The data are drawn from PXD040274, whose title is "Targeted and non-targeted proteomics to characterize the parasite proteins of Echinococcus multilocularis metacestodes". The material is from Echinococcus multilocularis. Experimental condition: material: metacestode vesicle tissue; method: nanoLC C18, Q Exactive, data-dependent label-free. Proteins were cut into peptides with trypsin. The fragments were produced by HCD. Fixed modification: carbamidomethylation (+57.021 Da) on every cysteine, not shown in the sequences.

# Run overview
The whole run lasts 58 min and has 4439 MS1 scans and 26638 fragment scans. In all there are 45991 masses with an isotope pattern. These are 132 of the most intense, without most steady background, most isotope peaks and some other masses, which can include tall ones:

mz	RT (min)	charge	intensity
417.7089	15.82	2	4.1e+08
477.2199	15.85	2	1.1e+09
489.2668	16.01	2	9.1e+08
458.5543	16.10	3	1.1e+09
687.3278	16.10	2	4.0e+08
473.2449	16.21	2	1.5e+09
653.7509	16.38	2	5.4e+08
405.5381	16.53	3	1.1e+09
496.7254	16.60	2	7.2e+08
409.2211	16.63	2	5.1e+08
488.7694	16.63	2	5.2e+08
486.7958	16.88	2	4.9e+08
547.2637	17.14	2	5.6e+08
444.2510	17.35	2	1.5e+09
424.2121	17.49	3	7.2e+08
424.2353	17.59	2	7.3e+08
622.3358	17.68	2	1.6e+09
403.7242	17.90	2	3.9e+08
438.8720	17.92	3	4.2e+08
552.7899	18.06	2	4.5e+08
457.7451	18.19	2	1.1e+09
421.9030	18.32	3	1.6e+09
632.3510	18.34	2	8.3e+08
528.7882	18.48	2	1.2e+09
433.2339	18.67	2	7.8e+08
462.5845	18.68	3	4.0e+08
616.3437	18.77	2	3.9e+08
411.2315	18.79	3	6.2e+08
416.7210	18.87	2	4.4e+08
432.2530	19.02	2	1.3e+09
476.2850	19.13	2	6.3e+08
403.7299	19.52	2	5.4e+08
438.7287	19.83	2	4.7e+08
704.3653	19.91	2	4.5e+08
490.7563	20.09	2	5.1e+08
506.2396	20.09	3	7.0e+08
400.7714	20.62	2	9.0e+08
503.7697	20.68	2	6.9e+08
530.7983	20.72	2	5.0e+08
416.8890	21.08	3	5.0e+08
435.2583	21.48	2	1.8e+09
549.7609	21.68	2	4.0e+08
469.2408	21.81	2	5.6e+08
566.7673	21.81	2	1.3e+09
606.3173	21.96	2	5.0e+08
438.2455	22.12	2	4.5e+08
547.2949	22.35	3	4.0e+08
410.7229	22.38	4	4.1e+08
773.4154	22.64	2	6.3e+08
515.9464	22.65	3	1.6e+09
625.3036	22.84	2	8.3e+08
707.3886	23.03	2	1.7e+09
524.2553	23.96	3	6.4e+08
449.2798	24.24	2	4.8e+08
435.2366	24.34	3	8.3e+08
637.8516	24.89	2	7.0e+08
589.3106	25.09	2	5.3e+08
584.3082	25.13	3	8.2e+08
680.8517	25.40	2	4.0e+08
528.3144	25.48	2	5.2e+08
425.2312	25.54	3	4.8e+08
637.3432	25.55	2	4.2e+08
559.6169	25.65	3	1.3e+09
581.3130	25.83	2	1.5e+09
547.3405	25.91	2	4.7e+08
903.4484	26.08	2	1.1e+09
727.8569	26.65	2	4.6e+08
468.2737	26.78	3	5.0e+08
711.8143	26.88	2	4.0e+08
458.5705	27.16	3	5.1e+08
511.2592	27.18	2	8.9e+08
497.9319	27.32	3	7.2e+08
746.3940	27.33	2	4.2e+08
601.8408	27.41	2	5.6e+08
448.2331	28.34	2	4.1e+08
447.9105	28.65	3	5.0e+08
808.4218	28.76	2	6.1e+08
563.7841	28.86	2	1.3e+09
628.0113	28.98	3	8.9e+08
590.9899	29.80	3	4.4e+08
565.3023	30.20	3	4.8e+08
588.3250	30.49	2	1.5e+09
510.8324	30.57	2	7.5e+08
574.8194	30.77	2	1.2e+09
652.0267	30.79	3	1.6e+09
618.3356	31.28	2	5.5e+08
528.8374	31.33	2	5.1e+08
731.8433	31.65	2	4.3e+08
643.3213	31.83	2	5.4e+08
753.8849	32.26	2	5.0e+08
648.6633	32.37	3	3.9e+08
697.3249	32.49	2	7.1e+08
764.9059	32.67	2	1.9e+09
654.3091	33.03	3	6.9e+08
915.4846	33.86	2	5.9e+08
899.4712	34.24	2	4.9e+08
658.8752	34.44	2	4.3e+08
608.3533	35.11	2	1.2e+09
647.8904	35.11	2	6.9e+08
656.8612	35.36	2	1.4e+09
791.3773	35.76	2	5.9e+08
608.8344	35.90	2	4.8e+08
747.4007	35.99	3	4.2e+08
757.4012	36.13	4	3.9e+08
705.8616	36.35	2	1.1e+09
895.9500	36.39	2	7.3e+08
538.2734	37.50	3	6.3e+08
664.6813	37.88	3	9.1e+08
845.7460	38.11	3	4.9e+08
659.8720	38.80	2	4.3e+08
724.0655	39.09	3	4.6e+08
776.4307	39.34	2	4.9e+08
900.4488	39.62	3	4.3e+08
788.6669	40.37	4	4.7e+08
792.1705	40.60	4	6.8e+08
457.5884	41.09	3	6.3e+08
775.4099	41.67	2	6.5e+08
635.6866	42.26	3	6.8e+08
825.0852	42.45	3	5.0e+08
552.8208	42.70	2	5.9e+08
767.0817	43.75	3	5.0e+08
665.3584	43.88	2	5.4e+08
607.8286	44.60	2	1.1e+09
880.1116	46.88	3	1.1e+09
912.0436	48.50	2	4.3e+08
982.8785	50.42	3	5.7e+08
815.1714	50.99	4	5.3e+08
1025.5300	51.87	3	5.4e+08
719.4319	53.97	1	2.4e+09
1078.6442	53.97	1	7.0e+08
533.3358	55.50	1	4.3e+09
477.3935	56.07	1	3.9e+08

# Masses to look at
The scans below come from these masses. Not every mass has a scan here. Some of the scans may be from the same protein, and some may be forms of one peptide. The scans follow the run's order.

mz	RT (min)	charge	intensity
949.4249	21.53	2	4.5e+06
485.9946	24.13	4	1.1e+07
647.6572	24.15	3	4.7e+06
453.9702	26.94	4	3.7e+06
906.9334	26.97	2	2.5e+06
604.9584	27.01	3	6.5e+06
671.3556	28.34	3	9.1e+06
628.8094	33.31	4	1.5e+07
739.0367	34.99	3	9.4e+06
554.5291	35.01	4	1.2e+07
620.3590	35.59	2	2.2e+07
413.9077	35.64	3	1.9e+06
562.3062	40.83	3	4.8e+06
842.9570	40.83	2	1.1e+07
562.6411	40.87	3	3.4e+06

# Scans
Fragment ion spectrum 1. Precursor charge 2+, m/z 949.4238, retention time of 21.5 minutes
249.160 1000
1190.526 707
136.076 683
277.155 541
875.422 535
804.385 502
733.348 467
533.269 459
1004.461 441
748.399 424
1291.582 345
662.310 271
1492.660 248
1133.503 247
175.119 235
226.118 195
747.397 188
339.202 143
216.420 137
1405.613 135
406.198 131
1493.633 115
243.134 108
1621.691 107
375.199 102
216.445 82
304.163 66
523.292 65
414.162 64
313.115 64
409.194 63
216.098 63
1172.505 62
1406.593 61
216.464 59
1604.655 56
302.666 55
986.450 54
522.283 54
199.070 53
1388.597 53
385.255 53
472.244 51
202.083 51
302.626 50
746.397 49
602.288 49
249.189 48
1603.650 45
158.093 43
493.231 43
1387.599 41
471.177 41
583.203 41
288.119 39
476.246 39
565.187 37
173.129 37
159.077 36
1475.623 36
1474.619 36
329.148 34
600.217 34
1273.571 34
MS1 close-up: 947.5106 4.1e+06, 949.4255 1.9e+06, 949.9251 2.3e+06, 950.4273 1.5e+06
Fragment matches: 175.119: y1 +R, 304.163: y2 +E, 375.199: y3 +A, 476.246: y4 +T, 533.269: y5 +G, 662.310: y6 +E, 733.348: y7 +A, 804.385: y8 +A, 875.422: y9 +A, 1004.461: y10 +E, 1133.503: y11 +E, 1190.526: y12 +G, 1291.582: y13 +T, 1405.613: y14 +N, 1492.660: y15 +S, 1621.691: y16 +E, 277.155: b2 +YL, 406.198: b3 +E, 493.231: b4 +S, 158.093: y1-NH3, 986.450: y10-H2O, 1273.571: y13-H2O, 1387.599: y14-H2O, 1388.597: y14-NH3, 1475.623: y15-NH3, 1604.655: y16-NH3, 249.160: a2, 159.077: internal TG, 202.083: internal SN, 216.098: internal NT, 243.134: internal LE, 288.119: internal TGE, 329.148: internal AAEG, 136.076: imm Y
Proposed sequence: YLESNTGEEAAAEGTAER
Confidence in the match: 99%
Competing matches: none close

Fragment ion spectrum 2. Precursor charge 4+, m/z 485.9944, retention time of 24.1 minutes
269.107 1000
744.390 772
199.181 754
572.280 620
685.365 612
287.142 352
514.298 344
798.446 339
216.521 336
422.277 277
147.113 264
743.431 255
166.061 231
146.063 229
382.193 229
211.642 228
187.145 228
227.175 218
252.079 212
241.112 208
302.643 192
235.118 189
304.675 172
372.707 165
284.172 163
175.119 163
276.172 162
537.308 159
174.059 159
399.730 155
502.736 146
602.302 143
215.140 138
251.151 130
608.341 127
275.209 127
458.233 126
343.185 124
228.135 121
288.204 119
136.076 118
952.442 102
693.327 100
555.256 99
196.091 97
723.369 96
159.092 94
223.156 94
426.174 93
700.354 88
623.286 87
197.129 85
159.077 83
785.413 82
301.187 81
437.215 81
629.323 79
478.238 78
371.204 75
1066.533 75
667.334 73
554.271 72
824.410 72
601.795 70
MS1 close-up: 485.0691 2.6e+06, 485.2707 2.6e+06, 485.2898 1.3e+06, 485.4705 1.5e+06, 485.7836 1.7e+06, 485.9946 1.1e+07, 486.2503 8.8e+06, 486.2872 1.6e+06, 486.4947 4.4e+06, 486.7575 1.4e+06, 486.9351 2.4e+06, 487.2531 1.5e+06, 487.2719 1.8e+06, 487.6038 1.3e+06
Fragment matches: 147.113: y1 +K, 275.209: y2 +K, 422.277: y3 +F, 211.642: y3++, 537.308: y4 +D, 608.341: y5 +A, 304.675: y5++, 723.369: y6 +D, 824.410: y7 +T, 1066.533: y9 +EL, 602.302: y10++ +H, 269.107: b2 +MH, 382.193: b3 +L, 502.736: b9++, 241.112: a2, 437.215: internal TTPH
Proposed sequence: MHLGTTPHELTDADFKK
Confidence in the match: 99%
Competing matches: none close

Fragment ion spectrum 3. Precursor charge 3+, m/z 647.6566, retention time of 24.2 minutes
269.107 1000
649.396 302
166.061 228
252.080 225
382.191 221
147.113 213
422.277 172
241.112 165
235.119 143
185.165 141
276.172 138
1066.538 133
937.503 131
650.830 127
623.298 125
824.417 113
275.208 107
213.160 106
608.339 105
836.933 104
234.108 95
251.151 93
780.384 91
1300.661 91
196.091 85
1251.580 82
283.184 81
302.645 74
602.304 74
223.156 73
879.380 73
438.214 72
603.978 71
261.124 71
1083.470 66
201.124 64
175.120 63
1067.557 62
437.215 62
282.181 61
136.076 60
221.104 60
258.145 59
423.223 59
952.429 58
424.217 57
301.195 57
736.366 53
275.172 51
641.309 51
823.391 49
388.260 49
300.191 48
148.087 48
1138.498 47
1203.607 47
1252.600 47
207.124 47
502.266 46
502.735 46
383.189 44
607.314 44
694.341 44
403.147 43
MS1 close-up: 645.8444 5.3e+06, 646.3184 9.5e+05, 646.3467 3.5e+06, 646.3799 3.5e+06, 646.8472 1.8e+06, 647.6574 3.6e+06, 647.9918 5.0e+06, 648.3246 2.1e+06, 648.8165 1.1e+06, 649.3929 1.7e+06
Same neutral mass as scan 2, in a different charge state and at about the same time. The peaks in common include that scan's b9++, y1, y2, y3, y5, y7, y9 and y10++.
Fragment matches: 147.113: y1 +K, 275.208: y2 +K, 422.277: y3 +F, 608.339: y5 +AD, 824.417: y7 +TD, 937.503: y8 +L, 1066.538: y9 +E, 1203.607: y10 +H, 602.304: y10++, 1300.661: y11 +P, 650.830: y11++, 780.384: y14++ +GTT, 836.933: y15++ +L, 603.978: y16+++ +H, 269.107: b2 +MH, 382.191: b3 +L, 641.309: b6 +GTT, 438.214: b8++ +PH, 502.735: b9++ +E, 623.298: b6-H2O, 241.112: a2, 207.124: internal PH-CO, 223.156: internal HL-CO, 235.119: internal PH, 251.151: internal HL, 276.172: internal FK, 403.147: internal TDAD, 437.215: internal TTPH
Proposed sequence: MHLGTTPHELTDADFKK
Confidence in the match: 99%
Competing matches: none close

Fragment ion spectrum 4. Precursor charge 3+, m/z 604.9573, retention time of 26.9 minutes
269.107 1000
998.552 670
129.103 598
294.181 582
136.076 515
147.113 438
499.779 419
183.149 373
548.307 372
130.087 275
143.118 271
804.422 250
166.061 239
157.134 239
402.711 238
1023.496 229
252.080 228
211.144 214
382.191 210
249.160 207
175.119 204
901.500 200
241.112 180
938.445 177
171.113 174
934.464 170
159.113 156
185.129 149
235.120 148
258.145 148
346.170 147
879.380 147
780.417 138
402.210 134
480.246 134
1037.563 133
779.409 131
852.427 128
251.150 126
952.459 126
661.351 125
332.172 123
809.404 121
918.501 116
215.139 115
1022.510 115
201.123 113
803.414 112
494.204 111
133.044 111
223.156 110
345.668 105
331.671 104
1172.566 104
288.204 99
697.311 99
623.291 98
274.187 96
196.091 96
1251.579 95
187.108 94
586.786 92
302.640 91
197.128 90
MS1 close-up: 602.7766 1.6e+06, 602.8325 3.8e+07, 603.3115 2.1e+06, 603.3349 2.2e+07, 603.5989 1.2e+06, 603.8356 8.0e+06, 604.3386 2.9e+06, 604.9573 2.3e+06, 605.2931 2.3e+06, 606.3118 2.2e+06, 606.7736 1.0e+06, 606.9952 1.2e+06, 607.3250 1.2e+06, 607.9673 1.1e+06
Relative to scan 3, the neutral mass is about 128.10 Da lighter. Shared peaks include that scan's b2, b3 and y1. Moved by the same mass: scan 3's y3 to 294.181 (y2 here), y5 to 480.246 (y4 here), y8 to 809.404 (y7 here), y9 to 938.445 (y8 here), y11 to 1172.566 (y10 here).
Fragment matches: 147.113: y1 +K, 294.181: y2 +F, 480.246: y4 +AD, 809.404: y7 +LTD, 938.445: y8 +E, 1172.566: y10 +PH, 586.786: y10++, 269.107: b2 +MH, 382.191: b3 +L, 129.103: y1-H2O, 130.087: y1-NH3, 623.291: b6-H2O, 241.112: a2
Proposed sequence: MHLGTTPHELTDADFK
Confidence in the match: 99%
Competing matches: none close

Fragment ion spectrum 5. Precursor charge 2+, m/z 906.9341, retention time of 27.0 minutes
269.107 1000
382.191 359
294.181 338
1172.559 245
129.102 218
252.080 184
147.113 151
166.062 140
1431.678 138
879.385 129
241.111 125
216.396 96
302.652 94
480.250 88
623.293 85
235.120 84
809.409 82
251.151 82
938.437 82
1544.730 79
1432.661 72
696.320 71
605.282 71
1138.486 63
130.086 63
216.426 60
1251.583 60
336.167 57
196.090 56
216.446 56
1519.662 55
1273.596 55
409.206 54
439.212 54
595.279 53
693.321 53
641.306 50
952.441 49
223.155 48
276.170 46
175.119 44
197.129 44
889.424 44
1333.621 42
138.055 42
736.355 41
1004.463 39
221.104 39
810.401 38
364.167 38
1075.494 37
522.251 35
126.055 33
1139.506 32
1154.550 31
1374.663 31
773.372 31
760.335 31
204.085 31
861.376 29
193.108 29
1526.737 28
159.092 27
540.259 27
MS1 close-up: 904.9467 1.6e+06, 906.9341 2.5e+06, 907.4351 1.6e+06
The same neutral mass as scan 4, at another charge and at about the same time. The peaks in common include that scan's b2, b3, y1, y2, y4, y7, y8 and y10.
Fragment matches: 147.113: y1 +K, 294.181: y2 +F, 409.206: y3 +D, 480.250: y4 +A, 595.279: y5 +D, 696.320: y6 +T, 809.409: y7 +L, 938.437: y8 +E, 1075.494: y9 +H, 1172.559: y10 +P, 1273.596: y11 +T, 1374.663: y12 +T, 1431.678: y13 +G, 269.107: b2 +MH, 382.191: b3 +L, 439.212: b4 +G, 540.259: b5 +T, 641.306: b6 +T, 1004.463: b9 +PHE, 1333.621: b12 +LTD, 760.335: b14++ +AD, 129.102: y1-H2O, 130.086: y1-NH3, 276.170: y2-H2O, 1154.550: y10-H2O, 1526.737: y14-H2O, 522.251: b5-H2O, 623.293: b6-H2O, 241.111: a2, 223.155: internal HL-CO, 235.120: internal PH, 251.151: internal HL, 336.167: internal TPH, 693.321: internal PHELTD
Proposed sequence: MHLGTTPHELTDADFK
Confidence in the match: 99%
Competing matches: none close

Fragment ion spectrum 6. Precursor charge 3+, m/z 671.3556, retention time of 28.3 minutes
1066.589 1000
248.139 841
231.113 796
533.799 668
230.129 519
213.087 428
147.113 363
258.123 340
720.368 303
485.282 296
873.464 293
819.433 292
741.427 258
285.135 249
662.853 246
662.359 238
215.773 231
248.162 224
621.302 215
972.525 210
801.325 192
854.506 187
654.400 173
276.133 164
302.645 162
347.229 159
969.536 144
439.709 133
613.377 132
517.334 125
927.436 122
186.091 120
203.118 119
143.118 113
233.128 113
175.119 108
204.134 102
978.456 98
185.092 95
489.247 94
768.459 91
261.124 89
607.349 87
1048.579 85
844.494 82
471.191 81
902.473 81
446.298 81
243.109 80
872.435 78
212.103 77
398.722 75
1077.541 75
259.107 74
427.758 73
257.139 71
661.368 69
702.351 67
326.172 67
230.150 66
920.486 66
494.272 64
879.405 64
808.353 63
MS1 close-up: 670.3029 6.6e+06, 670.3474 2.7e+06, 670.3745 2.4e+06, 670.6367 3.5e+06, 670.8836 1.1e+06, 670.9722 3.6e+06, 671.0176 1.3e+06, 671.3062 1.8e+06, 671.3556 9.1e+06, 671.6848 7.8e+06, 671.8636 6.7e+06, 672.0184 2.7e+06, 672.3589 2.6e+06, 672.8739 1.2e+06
Fragment matches: 175.119: y1 +R, 485.282: y4 +PNV, 613.377: y5 +K, 873.464: y7 +ME, 972.525: y8 +V, 285.135: b2 +FH, 927.436: b8, 257.139: a2
Proposed sequence: FHNQLSEAIVMEKPNVR
Confidence in the match: 90%
Competing matches: none close
Likely co-fragmented peptide: QFPDLSHAVVTK (2+, m/z 671.36): 147.113: y1, 248.162: y2, 276.133: b2, 347.229: y3, 446.298: y4, 517.334: y5, 741.427: y7, 854.506: y8, 969.536: y9, 1066.589: y10

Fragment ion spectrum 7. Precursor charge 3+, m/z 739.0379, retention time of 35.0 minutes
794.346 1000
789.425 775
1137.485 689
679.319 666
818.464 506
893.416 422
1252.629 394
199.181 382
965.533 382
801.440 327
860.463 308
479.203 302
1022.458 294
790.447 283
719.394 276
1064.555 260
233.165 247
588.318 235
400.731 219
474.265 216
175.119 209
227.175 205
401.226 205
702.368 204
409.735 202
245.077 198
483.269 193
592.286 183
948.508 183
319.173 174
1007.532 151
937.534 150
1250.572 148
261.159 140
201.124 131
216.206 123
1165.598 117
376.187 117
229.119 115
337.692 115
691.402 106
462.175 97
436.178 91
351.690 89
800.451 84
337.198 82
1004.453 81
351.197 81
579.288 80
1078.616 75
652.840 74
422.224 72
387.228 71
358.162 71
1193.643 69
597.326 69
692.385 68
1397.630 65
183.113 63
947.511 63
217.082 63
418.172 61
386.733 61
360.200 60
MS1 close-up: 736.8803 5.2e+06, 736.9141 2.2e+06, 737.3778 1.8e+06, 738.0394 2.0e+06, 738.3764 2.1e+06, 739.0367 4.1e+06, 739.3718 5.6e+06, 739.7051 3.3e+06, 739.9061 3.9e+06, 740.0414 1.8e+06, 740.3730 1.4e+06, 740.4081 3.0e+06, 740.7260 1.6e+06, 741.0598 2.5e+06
Fragment matches: 175.119: y1 +R, 319.173: y3 +GS, 479.203: y4 +C, 592.286: y5 +L, 679.319: y6 +S, 794.346: y7 +D, 893.416: y8 +V, 1022.458: y9 +E, 1137.485: y10 +D, 1250.572: y11 +I, 1397.630: y12 +F, 422.224: b3 +QHR, 719.394: b6 +PSI, 360.200: b6++, 818.464: b7 +V, 409.735: b7++, 965.533: b8 +F, 483.269: b8++, 1078.616: b9 +I, 1193.643: b10 +D, 597.326: b10++, 462.175: y4-NH3, 1004.453: y9-H2O, 702.368: b6-NH3, 351.197: b6-H2O++, 351.690: b6-NH3++, 800.451: b7-H2O, 801.440: b7-NH3, 400.731: b7-H2O++, 401.226: b7-NH3++, 948.508: b8-NH3, 474.265: b8-H2O++, 588.318: b10-H2O++, 652.840: b11-H2O++, 691.402: a6, 937.534: a8, 183.113: internal SI-H2O, 201.124: internal SI, 217.082: internal DE-CO, 229.119: internal ID, 233.165: internal FI-CO, 245.077: internal DE, 261.159: internal FI, 358.162: internal IDE, 376.187: internal FID
Proposed sequence: QHRPSIVFIDEVDSLCGSR
Confidence in the match: 99%
Competing matches: none close
Likely co-fragmented peptide: ILSTGFAPLGSPYR (2+, m/z 739.90): 227.175: b2, 579.288: y5, 789.425: y7, 860.463: y8, 1007.532: y9, 1064.555: y10, 1165.598: y11, 1252.629: y12

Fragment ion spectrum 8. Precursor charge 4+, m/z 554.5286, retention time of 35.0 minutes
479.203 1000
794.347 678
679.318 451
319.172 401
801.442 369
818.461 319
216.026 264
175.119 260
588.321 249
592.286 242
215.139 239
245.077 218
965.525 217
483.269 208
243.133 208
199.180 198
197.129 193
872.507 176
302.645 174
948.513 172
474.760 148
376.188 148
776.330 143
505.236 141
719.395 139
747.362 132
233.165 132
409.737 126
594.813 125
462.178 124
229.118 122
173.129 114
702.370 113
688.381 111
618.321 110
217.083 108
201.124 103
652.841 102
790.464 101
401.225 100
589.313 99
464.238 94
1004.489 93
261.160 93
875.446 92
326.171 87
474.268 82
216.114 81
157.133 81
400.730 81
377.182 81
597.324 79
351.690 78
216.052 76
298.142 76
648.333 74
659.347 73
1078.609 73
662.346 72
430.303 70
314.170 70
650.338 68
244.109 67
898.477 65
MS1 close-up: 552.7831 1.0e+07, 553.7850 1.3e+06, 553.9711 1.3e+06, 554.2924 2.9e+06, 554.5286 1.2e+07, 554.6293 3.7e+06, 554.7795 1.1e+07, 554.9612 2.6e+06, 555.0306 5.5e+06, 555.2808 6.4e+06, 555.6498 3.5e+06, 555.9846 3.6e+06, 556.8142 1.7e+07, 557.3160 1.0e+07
The same neutral mass as scan 7, in a different charge state and at about the same time. Shared peaks include that scan's b9, b10++, y1, y3, y4, y5, y6 and y7.
Fragment matches: 175.119: y1 +R, 319.172: y3 +GS, 479.203: y4 +C, 592.286: y5 +L, 679.318: y6 +S, 794.347: y7 +D, 719.395: b6, 818.461: b7 +V, 409.737: b7++, 965.525: b8 +F, 483.269: b8++, 1078.609: b9 +I, 597.324: b10++ +D, 462.178: y4-NH3, 776.330: y7-H2O, 702.370: b6-NH3, 351.690: b6-NH3++, 801.442: b7-NH3, 400.730: b7-H2O++, 401.225: b7-NH3++, 948.513: b8-NH3, 474.268: b8-H2O++, 474.760: b8-NH3++, 588.321: b10-H2O++, 652.841: b11-H2O++, 790.464: a7, 173.129: internal SI-CO, 201.124: internal SI, 217.083: internal DE-CO, 229.118: internal ID, 233.165: internal FI-CO, 245.077: internal DE, 261.160: internal FI, 376.188: internal FID
Proposed sequence: QHRPSIVFIDEVDSLCGSR
Confidence in the match: 99%
Competing matches: none close

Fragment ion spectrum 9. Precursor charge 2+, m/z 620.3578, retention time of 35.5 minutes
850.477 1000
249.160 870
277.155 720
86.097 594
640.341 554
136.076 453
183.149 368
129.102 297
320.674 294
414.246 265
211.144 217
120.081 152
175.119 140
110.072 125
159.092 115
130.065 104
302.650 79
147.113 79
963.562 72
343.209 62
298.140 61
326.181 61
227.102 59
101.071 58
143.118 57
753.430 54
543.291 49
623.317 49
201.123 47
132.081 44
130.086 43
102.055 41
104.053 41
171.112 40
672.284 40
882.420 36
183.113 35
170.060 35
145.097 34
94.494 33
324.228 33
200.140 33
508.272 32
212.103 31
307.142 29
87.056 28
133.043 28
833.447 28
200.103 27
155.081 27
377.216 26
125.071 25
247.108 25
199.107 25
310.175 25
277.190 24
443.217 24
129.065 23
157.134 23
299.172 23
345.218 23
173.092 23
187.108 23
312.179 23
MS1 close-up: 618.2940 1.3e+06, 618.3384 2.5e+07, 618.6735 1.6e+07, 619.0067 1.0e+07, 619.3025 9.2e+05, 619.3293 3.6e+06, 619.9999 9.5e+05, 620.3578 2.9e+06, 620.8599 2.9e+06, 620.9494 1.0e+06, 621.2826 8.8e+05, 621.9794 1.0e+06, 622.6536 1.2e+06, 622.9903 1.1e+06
Fragment matches: 175.119: y1 +R, 343.209: y3 +PA, 414.246: y4 +A, 543.291: y5 +E, 640.341: y6 +P, 320.674: y6++, 753.430: y7 +L, 377.216: y7++, 850.477: y8 +P, 963.562: y9 +I, 277.155: b2 +IY, 326.181: y3-NH3, 623.317: y6-NH3, 833.447: y8-NH3, 249.160: a2, 183.149: internal IP-CO, 199.107: internal PE-CO, 211.144: internal IP, 227.102: internal PE, 298.140: internal PEA, 324.228: internal IPL, 86.097: imm L/I, 102.055: imm E, 136.076: imm Y
Proposed sequence: IYIPLPEAPAR
Confidence in the match: 99%
Competing matches: none close

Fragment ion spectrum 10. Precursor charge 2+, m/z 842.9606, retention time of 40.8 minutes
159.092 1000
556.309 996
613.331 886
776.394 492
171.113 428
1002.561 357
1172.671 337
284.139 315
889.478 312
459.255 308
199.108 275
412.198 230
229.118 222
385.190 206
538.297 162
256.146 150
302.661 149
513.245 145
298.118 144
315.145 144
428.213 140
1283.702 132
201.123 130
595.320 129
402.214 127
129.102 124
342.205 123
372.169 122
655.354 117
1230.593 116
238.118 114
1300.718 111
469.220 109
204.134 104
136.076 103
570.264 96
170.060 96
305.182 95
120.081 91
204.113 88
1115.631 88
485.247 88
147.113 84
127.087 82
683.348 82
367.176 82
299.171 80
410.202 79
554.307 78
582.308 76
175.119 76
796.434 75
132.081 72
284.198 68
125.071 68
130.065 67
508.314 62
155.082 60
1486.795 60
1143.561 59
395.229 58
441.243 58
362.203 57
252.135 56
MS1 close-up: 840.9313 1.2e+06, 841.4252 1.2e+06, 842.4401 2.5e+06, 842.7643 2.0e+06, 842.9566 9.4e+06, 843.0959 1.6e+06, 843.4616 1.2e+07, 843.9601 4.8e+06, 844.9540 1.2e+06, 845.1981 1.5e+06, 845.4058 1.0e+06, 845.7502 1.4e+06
Fragment matches: 147.113: y1 +K, 204.134: y2 +G, 305.182: y3 +T, 362.203: y4 +G, 459.255: y5 +P, 556.309: y6 +P, 613.331: y7 +G, 776.394: y8 +Y, 889.478: y9 +L, 1002.561: y10 +L, 1172.671: y12 +GI, 1300.718: y13 +Q, 1486.795: y14 +W, 199.108: b2 +TP, 385.190: b3 +W, 513.245: b4 +Q, 570.264: b5 +G, 683.348: b6 +I, 796.434: b7 +L, 129.102: y1-H2O, 441.243: y5-H2O, 538.297: y6-H2O, 595.320: y7-H2O, 1283.702: y13-NH3, 367.176: b3-H2O, 171.113: a2, 485.247: a4, 655.354: a6, 127.087: internal GP-CO, 155.082: internal GP, 252.135: internal GPP, 256.146: internal PW-CO, 284.139: internal PW, 284.198: internal GIL, 299.171: internal QGI, 315.145: internal WQ, 372.169: internal WQG, 410.202: internal PPGTG, 412.198: internal PWQ, 469.220: internal PWQG, 136.076: imm Y, 159.092: imm W
Proposed sequence: TPWQGILLYGPPGTGK
Confidence in the match: 99%
Competing matches: none close

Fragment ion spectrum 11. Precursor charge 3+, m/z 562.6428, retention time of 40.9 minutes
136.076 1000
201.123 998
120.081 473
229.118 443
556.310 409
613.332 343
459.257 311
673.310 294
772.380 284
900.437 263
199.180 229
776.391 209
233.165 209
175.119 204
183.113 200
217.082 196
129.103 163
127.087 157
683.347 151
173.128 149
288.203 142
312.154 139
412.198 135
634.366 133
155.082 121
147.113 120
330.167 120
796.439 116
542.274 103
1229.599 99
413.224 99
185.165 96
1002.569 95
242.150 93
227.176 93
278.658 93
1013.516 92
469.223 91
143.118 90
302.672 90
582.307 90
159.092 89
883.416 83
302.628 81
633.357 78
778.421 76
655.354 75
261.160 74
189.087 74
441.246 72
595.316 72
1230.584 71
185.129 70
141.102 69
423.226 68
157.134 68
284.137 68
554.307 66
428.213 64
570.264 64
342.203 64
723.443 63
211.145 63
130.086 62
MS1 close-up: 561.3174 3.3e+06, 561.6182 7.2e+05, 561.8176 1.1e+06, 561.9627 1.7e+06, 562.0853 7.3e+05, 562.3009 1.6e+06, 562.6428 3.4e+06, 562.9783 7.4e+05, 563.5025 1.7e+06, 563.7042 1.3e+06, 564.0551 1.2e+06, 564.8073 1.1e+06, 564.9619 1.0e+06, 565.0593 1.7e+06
Fragment matches: 147.113: y1 +K, 459.257: y5, 556.310: y6 +P, 278.658: y6++, 613.332: y7 +G, 776.391: y8 +Y, 1002.569: y10 +LL, 570.264: b5, 683.347: b6 +I, 796.439: b7 +L, 129.103: y1-H2O, 130.086: y1-NH3, 441.246: y5-H2O, 595.316: y7-H2O, 778.421: b7-H2O, 542.274: a5, 655.354: a6, 412.198: internal PWQ, 582.307: internal PWQGI, 136.076: imm Y, 159.092: imm W
Proposed sequence: TPWQGILLYGPPGTGK at M+1
Confidence in the match: 99%
Competing matches: none close

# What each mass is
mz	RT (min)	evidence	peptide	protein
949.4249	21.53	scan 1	YLESNTGEEAAAEGTAER	vesicle-fusing ATPase (A0A068XZF4)
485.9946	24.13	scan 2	MHLGTTPHELTDADFKK	vesicle-fusing ATPase (A0A068XZF4)
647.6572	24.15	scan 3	MHLGTTPHELTDADFKK	vesicle-fusing ATPase (A0A068XZF4)
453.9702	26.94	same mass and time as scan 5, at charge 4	MHLGTTPHELTDADFK	vesicle-fusing ATPase (A0A068XZF4)
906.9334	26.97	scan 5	MHLGTTPHELTDADFK	vesicle-fusing ATPase (A0A068XZF4)
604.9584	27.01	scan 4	MHLGTTPHELTDADFK	vesicle-fusing ATPase (A0A068XZF4)
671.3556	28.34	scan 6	FHNQLSEAIVMEKPNVR	vesicle-fusing ATPase (A0A068XZF4)
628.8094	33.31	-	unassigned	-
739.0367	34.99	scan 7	QHRPSIVFIDEVDSLCGSR	vesicle-fusing ATPase (A0A068XZF4)
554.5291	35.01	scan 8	QHRPSIVFIDEVDSLCGSR	vesicle-fusing ATPase (A0A068XZF4)
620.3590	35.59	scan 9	IYIPLPEAPAR	vesicle-fusing ATPase (A0A068XZF4)
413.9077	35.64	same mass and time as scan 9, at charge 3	IYIPLPEAPAR	vesicle-fusing ATPase (A0A068XZF4)
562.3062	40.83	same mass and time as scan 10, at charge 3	TPWQGILLYGPPGTGK	vesicle-fusing ATPase (A0A068XZF4)
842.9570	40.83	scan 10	TPWQGILLYGPPGTGK	vesicle-fusing ATPase (A0A068XZF4)
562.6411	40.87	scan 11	TPWQGILLYGPPGTGK at M+1	vesicle-fusing ATPase (A0A068XZF4)

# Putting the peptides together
- Scans 1, 2, 3, 4, 5, 6, 7, 8, 9, 10 and 11: 7 peptides of vesicle-fusing ATPase (EmuJ_000486200, A0A068XZF4). These scans cover residues 76-93, 109-125, 158-173, 218-236, 289-299 and 305-321 of its 437 residues.